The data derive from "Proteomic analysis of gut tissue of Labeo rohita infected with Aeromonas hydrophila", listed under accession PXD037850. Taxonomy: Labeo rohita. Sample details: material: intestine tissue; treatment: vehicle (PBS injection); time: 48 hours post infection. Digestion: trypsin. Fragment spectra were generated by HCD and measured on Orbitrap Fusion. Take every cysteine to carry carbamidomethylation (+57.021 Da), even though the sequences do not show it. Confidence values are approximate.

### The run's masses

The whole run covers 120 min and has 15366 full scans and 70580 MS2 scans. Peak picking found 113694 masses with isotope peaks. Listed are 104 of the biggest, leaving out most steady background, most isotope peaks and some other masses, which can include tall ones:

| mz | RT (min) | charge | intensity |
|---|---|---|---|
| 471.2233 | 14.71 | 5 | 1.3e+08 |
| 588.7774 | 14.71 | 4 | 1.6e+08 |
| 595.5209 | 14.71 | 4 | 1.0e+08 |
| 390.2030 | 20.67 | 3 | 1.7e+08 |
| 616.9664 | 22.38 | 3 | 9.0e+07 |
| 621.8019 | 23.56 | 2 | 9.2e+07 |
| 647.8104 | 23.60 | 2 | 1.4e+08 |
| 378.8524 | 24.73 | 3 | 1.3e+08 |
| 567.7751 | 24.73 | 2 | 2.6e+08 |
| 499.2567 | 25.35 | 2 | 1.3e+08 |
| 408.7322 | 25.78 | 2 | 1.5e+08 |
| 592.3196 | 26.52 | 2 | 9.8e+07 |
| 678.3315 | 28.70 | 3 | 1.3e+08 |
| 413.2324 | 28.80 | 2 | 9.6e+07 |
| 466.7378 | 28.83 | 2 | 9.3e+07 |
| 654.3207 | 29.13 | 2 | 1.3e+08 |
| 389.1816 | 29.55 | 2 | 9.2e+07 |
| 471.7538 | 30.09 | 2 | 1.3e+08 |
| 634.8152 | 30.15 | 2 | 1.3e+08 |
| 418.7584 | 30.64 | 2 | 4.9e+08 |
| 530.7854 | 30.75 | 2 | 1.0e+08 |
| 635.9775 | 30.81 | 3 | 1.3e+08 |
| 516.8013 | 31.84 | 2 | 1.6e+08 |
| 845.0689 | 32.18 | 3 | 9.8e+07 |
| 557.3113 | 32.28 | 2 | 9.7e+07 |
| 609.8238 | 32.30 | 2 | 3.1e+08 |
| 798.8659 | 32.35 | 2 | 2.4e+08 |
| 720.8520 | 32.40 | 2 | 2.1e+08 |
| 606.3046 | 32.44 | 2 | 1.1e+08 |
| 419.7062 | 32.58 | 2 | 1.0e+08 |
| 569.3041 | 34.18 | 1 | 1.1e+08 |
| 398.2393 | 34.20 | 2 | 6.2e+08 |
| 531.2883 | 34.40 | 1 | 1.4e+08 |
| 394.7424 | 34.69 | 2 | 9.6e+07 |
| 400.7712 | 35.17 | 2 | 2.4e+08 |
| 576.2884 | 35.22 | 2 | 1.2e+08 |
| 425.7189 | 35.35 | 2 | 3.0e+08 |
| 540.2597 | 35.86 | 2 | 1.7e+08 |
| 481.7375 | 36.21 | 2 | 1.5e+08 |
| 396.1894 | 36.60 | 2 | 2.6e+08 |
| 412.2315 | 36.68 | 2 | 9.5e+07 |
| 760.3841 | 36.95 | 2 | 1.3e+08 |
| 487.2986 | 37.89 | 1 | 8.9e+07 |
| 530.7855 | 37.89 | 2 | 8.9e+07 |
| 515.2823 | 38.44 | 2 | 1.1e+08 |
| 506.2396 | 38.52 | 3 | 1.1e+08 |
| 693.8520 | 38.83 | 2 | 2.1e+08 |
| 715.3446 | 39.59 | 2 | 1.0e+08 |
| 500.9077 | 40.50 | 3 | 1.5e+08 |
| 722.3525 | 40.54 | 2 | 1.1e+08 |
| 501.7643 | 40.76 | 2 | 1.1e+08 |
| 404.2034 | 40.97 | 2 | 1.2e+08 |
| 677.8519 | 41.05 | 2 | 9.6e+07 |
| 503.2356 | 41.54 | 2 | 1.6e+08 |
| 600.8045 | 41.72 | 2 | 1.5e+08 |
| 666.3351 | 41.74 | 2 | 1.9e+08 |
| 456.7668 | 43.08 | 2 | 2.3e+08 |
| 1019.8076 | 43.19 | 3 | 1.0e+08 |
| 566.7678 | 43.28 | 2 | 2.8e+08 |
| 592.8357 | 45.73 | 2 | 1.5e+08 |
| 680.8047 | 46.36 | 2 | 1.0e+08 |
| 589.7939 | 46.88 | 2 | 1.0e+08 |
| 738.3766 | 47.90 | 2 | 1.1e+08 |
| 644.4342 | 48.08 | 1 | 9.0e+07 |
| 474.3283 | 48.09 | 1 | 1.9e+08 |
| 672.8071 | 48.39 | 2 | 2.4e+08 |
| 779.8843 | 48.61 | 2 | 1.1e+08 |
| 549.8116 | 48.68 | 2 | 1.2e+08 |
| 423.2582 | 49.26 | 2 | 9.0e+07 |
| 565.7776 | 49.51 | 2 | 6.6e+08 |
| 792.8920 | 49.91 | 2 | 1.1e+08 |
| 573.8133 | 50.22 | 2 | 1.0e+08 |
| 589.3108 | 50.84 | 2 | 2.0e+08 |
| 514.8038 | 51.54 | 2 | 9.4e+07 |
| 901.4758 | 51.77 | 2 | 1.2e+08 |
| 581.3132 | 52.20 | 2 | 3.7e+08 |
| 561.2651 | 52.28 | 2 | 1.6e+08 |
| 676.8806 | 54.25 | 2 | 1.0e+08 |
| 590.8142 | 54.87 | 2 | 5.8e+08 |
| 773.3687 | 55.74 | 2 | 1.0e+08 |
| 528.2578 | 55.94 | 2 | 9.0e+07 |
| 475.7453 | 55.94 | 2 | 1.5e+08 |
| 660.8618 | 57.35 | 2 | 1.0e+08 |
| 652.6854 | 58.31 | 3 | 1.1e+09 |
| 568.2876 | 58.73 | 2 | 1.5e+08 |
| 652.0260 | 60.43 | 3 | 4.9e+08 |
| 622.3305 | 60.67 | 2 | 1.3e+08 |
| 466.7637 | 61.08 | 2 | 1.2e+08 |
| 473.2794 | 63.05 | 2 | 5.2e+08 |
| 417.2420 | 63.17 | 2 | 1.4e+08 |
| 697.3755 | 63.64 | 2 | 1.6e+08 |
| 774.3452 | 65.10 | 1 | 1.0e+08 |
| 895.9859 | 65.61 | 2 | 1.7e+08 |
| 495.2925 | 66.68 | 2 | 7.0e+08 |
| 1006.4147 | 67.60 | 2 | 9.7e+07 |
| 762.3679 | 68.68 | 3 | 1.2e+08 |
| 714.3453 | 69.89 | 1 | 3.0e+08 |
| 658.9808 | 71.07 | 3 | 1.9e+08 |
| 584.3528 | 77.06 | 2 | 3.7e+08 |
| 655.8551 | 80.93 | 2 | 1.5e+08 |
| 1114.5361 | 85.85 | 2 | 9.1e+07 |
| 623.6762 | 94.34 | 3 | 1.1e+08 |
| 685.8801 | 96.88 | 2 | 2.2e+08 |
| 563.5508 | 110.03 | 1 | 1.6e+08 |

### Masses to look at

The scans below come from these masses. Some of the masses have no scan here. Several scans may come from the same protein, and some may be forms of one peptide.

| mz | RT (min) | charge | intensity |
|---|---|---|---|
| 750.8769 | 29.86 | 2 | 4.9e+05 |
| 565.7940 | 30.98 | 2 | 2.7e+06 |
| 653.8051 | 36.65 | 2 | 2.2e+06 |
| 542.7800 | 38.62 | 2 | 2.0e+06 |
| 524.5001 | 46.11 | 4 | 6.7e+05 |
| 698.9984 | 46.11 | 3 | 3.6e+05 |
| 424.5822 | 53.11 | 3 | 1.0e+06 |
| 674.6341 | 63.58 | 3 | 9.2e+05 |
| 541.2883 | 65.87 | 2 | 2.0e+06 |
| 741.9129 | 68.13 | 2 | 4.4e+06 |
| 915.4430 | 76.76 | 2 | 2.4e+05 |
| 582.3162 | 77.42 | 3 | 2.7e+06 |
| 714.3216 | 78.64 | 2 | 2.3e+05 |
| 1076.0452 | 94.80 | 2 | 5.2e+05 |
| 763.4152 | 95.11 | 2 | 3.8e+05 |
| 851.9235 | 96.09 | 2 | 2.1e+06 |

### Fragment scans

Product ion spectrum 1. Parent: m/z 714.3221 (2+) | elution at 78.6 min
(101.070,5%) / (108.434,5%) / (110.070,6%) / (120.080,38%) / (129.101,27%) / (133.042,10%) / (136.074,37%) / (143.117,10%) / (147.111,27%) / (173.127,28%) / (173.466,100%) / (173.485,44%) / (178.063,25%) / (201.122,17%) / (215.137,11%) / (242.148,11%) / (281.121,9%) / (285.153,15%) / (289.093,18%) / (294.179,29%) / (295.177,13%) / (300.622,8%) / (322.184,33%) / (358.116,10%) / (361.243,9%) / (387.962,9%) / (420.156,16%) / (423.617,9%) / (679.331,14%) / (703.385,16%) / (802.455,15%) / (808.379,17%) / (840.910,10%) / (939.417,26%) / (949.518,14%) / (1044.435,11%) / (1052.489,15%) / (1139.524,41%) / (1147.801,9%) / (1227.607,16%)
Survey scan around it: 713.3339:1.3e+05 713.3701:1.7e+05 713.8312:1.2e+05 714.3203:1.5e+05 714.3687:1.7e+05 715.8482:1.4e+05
Ion assignments: 1139.524 y9, 120.080 imm F, 322.184 y2, 939.417 y7, 289.093 b2, 808.379 y6, 1052.489 y8, 679.331 y5, 133.042 a1, 358.116 b3-H2O, 101.070 imm Q
Peptide matches: {"CQSLMEELDFR": 0.99}

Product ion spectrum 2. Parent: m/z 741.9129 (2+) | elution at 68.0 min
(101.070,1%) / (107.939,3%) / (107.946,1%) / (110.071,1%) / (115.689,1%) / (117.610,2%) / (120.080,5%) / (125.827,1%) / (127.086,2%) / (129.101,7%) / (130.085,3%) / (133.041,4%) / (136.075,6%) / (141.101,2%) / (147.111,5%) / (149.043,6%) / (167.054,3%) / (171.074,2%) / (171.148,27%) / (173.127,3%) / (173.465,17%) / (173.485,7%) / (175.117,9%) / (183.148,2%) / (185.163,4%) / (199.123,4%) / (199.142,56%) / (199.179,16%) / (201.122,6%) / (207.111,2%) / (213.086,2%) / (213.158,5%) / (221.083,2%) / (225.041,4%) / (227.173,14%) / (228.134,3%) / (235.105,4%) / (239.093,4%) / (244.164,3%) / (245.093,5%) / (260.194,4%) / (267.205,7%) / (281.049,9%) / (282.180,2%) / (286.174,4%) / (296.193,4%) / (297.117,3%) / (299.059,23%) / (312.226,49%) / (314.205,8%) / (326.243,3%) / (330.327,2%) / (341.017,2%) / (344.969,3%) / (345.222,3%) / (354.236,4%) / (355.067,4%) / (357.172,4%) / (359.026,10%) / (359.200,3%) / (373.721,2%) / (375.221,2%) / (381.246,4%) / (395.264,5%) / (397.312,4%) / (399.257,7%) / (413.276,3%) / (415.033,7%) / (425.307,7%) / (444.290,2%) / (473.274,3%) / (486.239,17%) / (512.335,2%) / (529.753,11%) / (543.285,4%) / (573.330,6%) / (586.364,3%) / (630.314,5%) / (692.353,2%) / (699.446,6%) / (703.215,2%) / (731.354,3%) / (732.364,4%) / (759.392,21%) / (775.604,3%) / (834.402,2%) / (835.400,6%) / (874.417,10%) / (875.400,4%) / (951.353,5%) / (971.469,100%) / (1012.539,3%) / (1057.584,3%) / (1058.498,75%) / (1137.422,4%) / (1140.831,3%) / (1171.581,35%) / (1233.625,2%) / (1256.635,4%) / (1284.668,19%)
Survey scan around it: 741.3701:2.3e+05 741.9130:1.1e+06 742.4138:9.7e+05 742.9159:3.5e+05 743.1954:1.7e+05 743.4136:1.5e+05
Ion assignments: 971.469 y9, 1058.498 y10, 199.142 b2, 312.226 b3, 1171.581 y11, 171.148 a2, 759.392 y7, 1284.668 y12, 486.239 y9²⁺, 199.179 internal LL-CO, 227.173 internal LL, 529.753 y10²⁺, 874.417 y8, 175.117 y1, 314.205 internal LLS, 425.307 b4, 573.330 y5, 201.122 internal LS, 213.158 internal VL, 296.193 internal LLS-H2O, 397.312 a4, 185.163 internal VL-CO, 326.243 internal VLL, 345.222 y3, 173.127 internal LS-CO, 444.290 y4, 512.335 b5, 213.086 internal PD
Peptide matches: {"VVLLSPDGEEVAVR": 0.99}

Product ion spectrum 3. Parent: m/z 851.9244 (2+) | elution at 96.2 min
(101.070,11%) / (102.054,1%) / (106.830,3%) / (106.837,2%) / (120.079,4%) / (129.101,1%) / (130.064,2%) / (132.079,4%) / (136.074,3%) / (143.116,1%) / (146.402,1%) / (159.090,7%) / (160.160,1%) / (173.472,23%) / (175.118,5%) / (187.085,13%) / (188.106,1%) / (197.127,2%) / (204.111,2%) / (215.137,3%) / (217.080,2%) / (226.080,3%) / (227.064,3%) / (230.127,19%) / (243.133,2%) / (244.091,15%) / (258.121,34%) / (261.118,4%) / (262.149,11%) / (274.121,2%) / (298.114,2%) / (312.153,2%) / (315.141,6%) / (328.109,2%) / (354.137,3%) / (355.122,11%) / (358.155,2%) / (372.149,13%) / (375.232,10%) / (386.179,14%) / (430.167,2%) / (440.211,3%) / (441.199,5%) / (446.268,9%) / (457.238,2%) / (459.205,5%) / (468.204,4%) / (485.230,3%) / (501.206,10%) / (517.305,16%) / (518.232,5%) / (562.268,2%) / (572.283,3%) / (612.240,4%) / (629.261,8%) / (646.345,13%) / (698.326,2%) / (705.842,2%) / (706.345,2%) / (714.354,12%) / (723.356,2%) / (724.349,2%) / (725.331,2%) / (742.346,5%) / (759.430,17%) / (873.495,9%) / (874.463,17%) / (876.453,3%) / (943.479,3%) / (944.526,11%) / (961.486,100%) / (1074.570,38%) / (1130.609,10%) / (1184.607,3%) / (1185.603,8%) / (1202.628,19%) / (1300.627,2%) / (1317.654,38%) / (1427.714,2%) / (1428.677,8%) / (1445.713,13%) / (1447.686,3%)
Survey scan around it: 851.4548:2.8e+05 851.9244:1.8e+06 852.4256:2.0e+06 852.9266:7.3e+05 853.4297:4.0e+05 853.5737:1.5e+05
Ion assignments: 961.486 y9, 1074.570 y10, 1317.654 y12, 258.121 b2, 230.127 a2, 1202.628 y11, 759.430 y7, 874.463 y8, 517.305 y5, 244.091 internal QD, 386.179 b3, 372.149 internal QDQ, 646.345 y6, 1445.713 y13, 714.354 y13-H2O²⁺, 101.070 imm Q, 262.149 y2, 375.232 y3, 501.206 b4, 446.268 y4, 1185.603 y11-NH3, 629.261 b5, 1428.677 y13-NH3, 159.090 imm W, 315.141 internal WQ, 742.346 b6, 175.118 y1, 612.240 b5-NH3, 943.479 y9-H2O, 1184.607 y11-H2O, 485.230 internal QDQI, 430.167 internal WQD, 1300.627 y12-NH3, 723.356 y13²⁺, 102.054 imm E
Peptide matches: {"AWQDQISDLEAALSR": 0.99}
Likely co-fragmented peptide: LEDTLWAGLTDLNIK, charge 2, m/z 851.46; its peaks: 243.133 b2, 358.155 b3, 459.205 b4, 873.495 y8, 1130.609 y10

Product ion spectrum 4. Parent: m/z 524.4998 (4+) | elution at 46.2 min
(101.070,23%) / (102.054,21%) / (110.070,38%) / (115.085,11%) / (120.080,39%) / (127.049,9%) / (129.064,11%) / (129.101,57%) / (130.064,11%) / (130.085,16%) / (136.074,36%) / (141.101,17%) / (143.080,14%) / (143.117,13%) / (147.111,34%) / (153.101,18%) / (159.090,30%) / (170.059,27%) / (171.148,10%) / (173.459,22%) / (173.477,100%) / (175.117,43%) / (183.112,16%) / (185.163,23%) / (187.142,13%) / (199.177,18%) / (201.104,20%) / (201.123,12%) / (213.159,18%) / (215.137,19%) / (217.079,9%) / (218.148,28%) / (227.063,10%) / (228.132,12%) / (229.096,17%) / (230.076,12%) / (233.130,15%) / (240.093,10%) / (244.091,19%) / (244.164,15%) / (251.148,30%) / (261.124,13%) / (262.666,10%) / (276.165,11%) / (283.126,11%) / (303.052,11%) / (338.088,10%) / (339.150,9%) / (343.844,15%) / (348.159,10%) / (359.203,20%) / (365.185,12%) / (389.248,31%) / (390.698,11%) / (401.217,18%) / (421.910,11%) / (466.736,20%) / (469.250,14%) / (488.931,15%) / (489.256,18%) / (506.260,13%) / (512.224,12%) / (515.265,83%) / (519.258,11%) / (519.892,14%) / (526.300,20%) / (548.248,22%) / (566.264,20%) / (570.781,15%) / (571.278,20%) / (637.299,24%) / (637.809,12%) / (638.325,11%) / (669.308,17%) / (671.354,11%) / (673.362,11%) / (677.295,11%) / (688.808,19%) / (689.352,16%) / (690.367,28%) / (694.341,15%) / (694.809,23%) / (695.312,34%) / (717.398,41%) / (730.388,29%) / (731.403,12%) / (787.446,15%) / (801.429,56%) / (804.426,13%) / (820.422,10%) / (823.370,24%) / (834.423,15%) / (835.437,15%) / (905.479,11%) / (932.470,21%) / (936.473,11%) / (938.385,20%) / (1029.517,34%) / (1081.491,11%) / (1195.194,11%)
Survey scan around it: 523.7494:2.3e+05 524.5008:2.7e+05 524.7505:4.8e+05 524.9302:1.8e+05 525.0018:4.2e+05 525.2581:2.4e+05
Ion assignments: 515.265 y9²⁺, 801.429 y7, 175.117 y1, 120.080 imm F, 110.070 imm H, 695.312 b6, 1029.517 y9, 389.248 y3, 251.148 b2, 730.388 y6, 823.370 b7, 101.070 imm Q, 548.248 b5-H2O, 932.470 y8, 102.054 imm E, 566.264 b5, 526.300 y4, 571.278 y10-NH3²⁺ iso1, 466.736 y8²⁺, 938.385 b8, 401.217 y7²⁺, 570.781 y10-NH3²⁺, 343.844 y9³⁺, 506.260 y9-H2O²⁺, 365.185 b3, 276.165 y2, 677.295 b6-H2O, 673.362 y5, 348.159 b6²⁺, 339.150 b6-H2O²⁺
Peptide matches: {"LHNNSEQDQPMAGFHLTR": 0.99}

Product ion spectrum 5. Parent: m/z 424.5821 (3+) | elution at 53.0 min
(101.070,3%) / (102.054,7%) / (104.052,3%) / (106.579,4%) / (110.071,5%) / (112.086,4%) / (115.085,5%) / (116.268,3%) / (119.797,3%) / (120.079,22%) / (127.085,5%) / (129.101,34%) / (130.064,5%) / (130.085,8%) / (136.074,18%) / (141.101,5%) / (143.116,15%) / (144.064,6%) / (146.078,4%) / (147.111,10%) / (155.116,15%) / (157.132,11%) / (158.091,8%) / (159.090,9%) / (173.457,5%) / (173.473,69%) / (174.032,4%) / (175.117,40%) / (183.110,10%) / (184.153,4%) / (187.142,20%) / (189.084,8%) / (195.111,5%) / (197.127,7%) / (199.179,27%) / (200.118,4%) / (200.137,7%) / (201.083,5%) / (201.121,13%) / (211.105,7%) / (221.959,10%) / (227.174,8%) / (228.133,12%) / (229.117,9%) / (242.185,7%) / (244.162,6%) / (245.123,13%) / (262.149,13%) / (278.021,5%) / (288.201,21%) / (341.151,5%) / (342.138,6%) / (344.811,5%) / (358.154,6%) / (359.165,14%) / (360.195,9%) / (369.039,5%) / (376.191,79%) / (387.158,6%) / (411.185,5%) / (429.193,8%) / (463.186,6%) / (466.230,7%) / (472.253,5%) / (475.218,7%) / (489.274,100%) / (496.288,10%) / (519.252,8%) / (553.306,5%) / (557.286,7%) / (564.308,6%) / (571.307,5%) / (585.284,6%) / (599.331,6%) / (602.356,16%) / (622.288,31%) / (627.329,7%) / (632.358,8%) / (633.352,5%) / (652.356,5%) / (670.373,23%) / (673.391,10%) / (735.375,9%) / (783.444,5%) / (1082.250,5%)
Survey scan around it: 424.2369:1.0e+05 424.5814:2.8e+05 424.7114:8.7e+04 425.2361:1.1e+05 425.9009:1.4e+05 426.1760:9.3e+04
Ion assignments: 489.274 y4, 376.191 y3, 175.117 y1, 670.373 b6, 602.356 y5, 359.165 y3-NH3, 262.149 y2, 245.123 y2-NH3, 673.391 y6, 158.091 y1-NH3, 429.193 internal EVEA, 242.185 b2, 102.054 imm E, 599.331 b5, 472.253 y4-NH3, 652.356 b6-H2O, 571.307 y10-NH3²⁺, 783.444 b7, 112.086 imm R-NH3
Peptide matches: {"LKEVEALLNSR": 0.98}

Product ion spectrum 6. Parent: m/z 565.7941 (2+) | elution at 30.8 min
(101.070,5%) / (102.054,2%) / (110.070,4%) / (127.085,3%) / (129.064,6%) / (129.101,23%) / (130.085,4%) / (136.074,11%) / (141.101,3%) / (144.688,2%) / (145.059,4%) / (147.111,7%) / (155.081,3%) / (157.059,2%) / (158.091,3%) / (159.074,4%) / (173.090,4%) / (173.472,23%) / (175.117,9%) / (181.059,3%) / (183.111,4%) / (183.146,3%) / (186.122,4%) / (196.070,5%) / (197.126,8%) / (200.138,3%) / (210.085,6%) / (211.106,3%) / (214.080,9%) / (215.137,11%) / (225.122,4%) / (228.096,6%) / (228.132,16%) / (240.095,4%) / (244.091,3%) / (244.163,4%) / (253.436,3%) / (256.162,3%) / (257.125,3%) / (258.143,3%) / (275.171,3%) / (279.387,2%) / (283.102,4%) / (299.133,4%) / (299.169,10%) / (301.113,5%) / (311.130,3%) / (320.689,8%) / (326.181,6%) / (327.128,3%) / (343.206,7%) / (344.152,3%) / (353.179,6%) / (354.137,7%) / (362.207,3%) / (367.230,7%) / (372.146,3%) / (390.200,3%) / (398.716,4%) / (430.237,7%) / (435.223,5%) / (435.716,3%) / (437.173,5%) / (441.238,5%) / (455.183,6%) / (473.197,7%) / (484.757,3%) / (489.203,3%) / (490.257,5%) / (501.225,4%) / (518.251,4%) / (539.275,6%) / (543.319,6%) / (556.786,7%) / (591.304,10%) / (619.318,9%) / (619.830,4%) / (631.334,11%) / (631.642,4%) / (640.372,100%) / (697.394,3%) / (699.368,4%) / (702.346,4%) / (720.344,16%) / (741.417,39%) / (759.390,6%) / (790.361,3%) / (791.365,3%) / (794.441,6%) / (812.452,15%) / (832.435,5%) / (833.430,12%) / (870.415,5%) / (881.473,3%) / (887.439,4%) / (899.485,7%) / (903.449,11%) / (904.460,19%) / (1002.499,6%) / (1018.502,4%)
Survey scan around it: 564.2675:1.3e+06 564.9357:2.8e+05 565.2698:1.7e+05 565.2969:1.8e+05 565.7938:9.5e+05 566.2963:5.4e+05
Ion assignments: 640.372 y6, 741.417 y7, 812.452 y8, 175.117 y1, 214.080 b3-H2O, 320.689 y6²⁺, 556.786 p-H2O²⁺, 899.485 y9, 343.206 y3, 430.237 y4, 473.197 b6-H2O, 543.319 y5, 794.441 y8-H2O, 326.181 y3-NH3, 441.238 y9-H2O²⁺, 301.113 b4-H2O, 145.059 b2, 484.757 y10-H2O²⁺, 362.207 y7-H2O²⁺, 372.146 b5-H2O, 881.473 y9-H2O, 158.091 y1-NH3
Peptide matches: {"GSSSATPLSPAR": 0.99}
Likely co-fragmented peptide: LNALETSQQK, charge 2, m/z 566.30; its peaks: 147.111 y1, 228.132 b2, 275.171 y2, 299.169 b3, 490.257 y4, 591.304 y5, 720.344 y6, 833.430 y7, 904.460 y8, 1018.502 y9

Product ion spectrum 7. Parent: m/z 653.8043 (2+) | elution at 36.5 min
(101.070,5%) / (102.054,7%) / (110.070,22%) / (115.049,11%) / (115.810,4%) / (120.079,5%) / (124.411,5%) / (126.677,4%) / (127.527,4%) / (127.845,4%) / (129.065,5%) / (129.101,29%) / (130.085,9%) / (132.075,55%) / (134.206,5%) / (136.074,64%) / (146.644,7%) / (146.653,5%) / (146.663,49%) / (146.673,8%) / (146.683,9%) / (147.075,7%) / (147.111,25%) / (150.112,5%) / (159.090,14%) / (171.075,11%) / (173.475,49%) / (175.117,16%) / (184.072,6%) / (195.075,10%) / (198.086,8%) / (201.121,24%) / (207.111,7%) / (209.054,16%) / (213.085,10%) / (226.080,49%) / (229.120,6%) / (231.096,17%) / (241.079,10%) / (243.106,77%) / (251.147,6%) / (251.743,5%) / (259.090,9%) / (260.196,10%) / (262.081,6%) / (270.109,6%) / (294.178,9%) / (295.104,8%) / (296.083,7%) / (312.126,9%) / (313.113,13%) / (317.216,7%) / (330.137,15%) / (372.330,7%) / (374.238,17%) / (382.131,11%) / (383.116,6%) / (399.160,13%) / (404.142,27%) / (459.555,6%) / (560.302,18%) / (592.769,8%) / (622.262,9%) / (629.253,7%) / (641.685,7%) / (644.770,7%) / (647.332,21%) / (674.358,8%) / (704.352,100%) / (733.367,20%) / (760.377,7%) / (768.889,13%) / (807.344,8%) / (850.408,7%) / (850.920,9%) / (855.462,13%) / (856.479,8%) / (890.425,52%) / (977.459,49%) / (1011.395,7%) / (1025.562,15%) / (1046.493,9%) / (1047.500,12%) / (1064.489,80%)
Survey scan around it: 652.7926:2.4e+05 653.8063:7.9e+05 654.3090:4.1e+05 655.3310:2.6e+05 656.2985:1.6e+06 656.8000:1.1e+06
Ion assignments: 704.352 y7, 1064.489 y10, 243.106 b2, 890.425 y8, 226.080 b2-NH3, 977.459 y9, 129.101 y1-H2O, 147.111 y1, 647.332 y6, 560.302 y5, 374.238 y3, 330.137 b3, 159.090 imm W, 399.160 b4-H2O, 313.113 b3-NH3, 260.196 y2, 312.126 b3-H2O, 130.085 y1-NH3, 1046.493 y10-H2O, 102.054 imm E, 101.070 imm Q
Peptide matches: {"NQSSWGSGENIK": 0.99}

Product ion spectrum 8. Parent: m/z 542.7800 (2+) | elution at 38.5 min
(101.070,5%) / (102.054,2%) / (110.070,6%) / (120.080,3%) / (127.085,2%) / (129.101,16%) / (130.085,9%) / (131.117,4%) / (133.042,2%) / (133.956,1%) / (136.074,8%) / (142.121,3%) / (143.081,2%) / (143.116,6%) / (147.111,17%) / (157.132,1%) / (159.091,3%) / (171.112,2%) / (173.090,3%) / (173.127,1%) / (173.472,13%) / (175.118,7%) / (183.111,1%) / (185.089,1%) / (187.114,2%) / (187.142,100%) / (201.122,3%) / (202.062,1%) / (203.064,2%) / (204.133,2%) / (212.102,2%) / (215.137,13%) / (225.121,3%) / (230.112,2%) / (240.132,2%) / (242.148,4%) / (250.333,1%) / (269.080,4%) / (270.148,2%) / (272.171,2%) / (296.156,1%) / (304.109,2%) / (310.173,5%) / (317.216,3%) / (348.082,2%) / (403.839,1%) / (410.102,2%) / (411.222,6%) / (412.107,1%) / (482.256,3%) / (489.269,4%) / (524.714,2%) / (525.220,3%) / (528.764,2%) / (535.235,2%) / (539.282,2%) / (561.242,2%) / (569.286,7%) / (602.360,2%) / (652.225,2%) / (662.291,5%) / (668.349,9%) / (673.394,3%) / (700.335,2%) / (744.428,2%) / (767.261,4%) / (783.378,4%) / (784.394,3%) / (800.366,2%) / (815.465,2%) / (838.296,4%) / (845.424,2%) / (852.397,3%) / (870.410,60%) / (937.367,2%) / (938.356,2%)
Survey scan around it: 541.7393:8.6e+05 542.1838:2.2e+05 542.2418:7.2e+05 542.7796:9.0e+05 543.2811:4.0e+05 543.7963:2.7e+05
Ion assignments: 187.142 a2, 870.410 y8, 147.111 y1, 129.101 y1-H2O, 215.137 b2, 130.085 y1-NH3, 668.349 y6, 136.074 imm Y, 569.286 y5, 411.222 y3, 310.173 y2, 783.378 y7, 482.256 y4, 852.397 y8-H2O, 173.090 internal AT, 201.122 internal IS, 203.064 internal SD, 173.127 internal IS-CO, 183.111 internal IS-H2O
Peptide matches: {"TISDVSATYK": 0.99}

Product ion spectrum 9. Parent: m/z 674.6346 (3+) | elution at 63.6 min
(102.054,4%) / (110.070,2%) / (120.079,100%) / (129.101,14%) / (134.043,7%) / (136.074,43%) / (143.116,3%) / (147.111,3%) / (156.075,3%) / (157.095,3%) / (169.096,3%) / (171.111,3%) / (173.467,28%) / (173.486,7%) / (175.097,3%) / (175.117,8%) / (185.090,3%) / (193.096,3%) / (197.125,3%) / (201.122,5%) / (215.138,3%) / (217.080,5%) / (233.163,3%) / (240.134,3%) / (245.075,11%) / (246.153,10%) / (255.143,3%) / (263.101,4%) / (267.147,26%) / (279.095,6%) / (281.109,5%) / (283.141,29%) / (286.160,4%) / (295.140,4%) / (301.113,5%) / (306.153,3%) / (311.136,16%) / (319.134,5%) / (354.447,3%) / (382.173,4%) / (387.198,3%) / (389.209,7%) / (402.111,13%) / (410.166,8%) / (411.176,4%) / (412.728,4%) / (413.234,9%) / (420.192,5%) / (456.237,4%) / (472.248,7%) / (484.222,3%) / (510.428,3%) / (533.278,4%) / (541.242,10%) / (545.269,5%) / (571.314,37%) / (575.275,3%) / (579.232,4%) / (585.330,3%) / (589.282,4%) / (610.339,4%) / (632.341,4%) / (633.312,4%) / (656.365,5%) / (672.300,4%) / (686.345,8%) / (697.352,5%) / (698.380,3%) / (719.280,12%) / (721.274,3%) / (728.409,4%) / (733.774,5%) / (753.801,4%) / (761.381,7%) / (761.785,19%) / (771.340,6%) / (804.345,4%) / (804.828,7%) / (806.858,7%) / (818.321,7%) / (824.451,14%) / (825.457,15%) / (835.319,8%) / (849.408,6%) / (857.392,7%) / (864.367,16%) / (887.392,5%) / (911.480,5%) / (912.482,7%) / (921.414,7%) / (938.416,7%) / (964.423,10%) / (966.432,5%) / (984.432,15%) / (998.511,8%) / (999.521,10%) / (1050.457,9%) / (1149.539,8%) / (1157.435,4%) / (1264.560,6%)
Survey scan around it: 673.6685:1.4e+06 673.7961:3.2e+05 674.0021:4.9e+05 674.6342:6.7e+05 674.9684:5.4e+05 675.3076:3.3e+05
Ion assignments: 120.079 imm F, 136.074 imm Y, 571.314 y5, 267.147 a2, 864.367 y15²⁺, 964.423 y8, 246.153 y2, 1149.539 y10, 686.345 y6, 410.166 b3, 175.117 y1, 806.858 y14²⁺, 771.340 y13²⁺, 1264.560 y11, 849.408 y7, 301.113 internal DAN, 382.173 a3, 102.054 imm E, 295.140 b2, 286.160 y5²⁺, 575.275 y10²⁺
Peptide matches: {"FFDANYDGKDYDPVEAR": 0.99}

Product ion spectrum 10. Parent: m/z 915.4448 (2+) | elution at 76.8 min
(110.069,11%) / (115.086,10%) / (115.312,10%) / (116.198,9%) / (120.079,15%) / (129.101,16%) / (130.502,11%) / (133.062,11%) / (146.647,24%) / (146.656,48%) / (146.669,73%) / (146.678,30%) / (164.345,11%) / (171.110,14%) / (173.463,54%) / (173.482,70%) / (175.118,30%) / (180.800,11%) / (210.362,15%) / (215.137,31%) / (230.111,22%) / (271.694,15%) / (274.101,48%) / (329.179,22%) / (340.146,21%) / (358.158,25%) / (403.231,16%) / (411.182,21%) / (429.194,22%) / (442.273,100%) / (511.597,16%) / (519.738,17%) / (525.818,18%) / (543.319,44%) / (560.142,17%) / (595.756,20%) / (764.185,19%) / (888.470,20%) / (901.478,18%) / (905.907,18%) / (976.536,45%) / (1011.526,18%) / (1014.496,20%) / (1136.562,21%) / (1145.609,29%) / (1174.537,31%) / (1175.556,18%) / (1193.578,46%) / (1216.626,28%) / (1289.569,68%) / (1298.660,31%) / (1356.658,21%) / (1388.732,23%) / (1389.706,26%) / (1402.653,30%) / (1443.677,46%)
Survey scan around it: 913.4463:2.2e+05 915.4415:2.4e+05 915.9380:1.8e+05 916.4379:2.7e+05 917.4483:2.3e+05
Ion assignments: 274.101 b3, 1193.578 y10, 1443.677 y12, 976.536 y8, 175.118 y1, 1136.562 y9, 1356.658 y11, 1175.556 y10-H2O
Peptide matches: {"SEGISYGCPDYLLVTR": 0.90}

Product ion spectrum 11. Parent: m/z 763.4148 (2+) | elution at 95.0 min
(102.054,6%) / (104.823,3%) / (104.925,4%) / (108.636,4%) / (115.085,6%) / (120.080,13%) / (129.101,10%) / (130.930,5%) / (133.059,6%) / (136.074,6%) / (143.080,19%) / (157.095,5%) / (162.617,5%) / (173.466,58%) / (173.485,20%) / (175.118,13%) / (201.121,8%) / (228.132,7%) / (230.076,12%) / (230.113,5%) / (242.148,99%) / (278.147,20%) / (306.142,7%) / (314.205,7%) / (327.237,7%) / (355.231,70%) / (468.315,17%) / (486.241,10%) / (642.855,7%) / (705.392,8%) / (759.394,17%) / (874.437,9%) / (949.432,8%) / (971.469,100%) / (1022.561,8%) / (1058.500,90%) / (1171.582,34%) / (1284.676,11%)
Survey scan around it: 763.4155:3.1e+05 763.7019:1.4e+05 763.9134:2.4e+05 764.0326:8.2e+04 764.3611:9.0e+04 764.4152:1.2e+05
Against scan 2, the neutral mass is about 43.00 Da heavier. The peaks in common include that scan's y1, y7, y9, y9²⁺, y10, y11 and y12. Shifted by that mass: that scan's b2 to 242.148, b3 to 355.231, b4 to 468.315.
Ion assignments: 971.469 y9, 242.148 b2, 1058.500 y10, 355.231 b3, 1171.582 y11, 143.080 b1, 759.394 y7, 468.315 b4, 175.118 y1, 1284.676 y12, 486.241 y9²⁺, 201.121 internal LS, 314.205 internal LLS, 327.237 a3, 115.085 a1, 102.054 imm E
Peptide matches: {"[Carbamyl]-VVLLSPDGEEVAVR": 0.85}

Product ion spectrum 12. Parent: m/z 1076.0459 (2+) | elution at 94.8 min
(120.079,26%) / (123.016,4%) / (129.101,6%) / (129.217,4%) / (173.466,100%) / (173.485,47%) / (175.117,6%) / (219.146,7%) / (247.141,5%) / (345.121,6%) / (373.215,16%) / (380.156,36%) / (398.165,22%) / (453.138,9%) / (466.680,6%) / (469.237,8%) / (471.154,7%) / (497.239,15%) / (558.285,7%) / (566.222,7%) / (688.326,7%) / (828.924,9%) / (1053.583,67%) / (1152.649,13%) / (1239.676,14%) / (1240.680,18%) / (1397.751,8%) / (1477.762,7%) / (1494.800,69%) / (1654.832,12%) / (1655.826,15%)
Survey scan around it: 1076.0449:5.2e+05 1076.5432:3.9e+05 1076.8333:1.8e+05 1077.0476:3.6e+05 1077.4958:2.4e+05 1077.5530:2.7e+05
Ion assignments: 1494.800 y14, 1053.583 y9, 380.156 b3-H2O, 120.079 imm F, 398.165 b3, 1240.680 y11 iso1, 373.215 y3, 497.239 b4, 1655.826 y15 iso1, 1239.676 y11, 1152.649 y10, 1654.832 y15, 1397.751 y13, 469.237 a4, 1477.762 y14-NH3, 219.146 internal FV-CO, 175.117 y1, 345.121 internal CPS, 247.141 internal FV
Peptide matches: {"YSFVCPSASVPLEILDTPR": 0.99}

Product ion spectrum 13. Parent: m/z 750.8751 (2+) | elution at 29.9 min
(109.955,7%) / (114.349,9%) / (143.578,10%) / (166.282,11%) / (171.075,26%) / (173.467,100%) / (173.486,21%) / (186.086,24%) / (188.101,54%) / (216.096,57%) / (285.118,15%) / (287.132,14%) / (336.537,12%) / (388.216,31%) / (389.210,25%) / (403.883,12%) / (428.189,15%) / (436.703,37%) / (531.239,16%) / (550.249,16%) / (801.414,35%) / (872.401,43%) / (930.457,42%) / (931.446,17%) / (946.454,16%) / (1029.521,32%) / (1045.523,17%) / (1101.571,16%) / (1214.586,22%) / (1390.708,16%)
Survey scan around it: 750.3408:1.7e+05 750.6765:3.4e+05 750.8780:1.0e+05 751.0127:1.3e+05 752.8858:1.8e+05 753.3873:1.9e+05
Ion assignments: 216.096 b2, 188.101 a2, 930.457 y8, 801.414 y7, 1029.521 y9, 389.210 y3, 287.132 b3
Peptide matches: {"NTANAVEANNINQK": 0.90}

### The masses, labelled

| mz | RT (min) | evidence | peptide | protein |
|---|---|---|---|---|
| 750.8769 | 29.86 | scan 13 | NTANAVEANNINQK | Microtubule-associated protein RP/EB family member 1 (A0A498LS37) |
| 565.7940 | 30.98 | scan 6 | GSSSATPLSPAR | Lamin-B1 (A0A498LZD2) |
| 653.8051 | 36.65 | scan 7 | NQSSWGSGENIK | Lamin-B1 (A0A498LZD2) |
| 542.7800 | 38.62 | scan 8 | TISDVSATYK | Lamin-B1 (A0A498LZD2) |
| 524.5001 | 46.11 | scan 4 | LHNNSEQDQPMAGFHLTR | Lamin-B1 (A0A498LZD2) |
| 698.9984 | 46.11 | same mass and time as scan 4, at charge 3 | LHNNSEQDQPMAGFHLTR | Lamin-B1 (A0A498LZD2) |
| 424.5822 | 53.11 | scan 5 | LKEVEALLNSR | Lamin-B1 (A0A498LZD2) |
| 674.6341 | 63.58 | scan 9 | FFDANYDGKDYDPVEAR | Microtubule-associated protein RP/EB family member 1 (A0A498LS37) |
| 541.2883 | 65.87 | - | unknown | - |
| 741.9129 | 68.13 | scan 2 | VVLLSPDGEEVAVR | a variant or close relative of Lamin-B1 (A0A498LZD2) |
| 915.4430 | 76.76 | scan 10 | SEGISYGCPDYLLVTR | Microtubule-associated protein RP/EB family member 1 (A0A498LS37) |
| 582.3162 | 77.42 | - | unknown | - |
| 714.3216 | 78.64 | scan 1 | CQSLMEELDFR | Lamin-B1 (A0A498LZD2) |
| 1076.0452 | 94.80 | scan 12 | YSFVCPSASVPLEILDTPR | Microtubule-associated protein RP/EB family member 1 (A0A498LS37) |
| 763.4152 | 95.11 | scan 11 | [Carbamyl]-VVLLSPDGEEVAVR | a variant or close relative of Lamin-B1 (A0A498LZD2) |
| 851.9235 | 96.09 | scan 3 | AWQDQISDLEAALSR | Lamin-B1 (A0A498LZD2) |

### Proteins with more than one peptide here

- Scans 1, 2, 3, 4, 5, 6, 7, 8 and 11: 8 peptides of Lamin-B1 (ROHU_009339, A0A498LZD2) or of its close relatives.
- Scans 9, 10, 12 and 13: 4 peptides of Microtubule-associated protein RP/EB family member 1 (ROHU_030175, A0A498LS37). These scans cover residues 1240-1256, 3544-3557, 4248-4263 and 4430-4448 of its 4809 residues.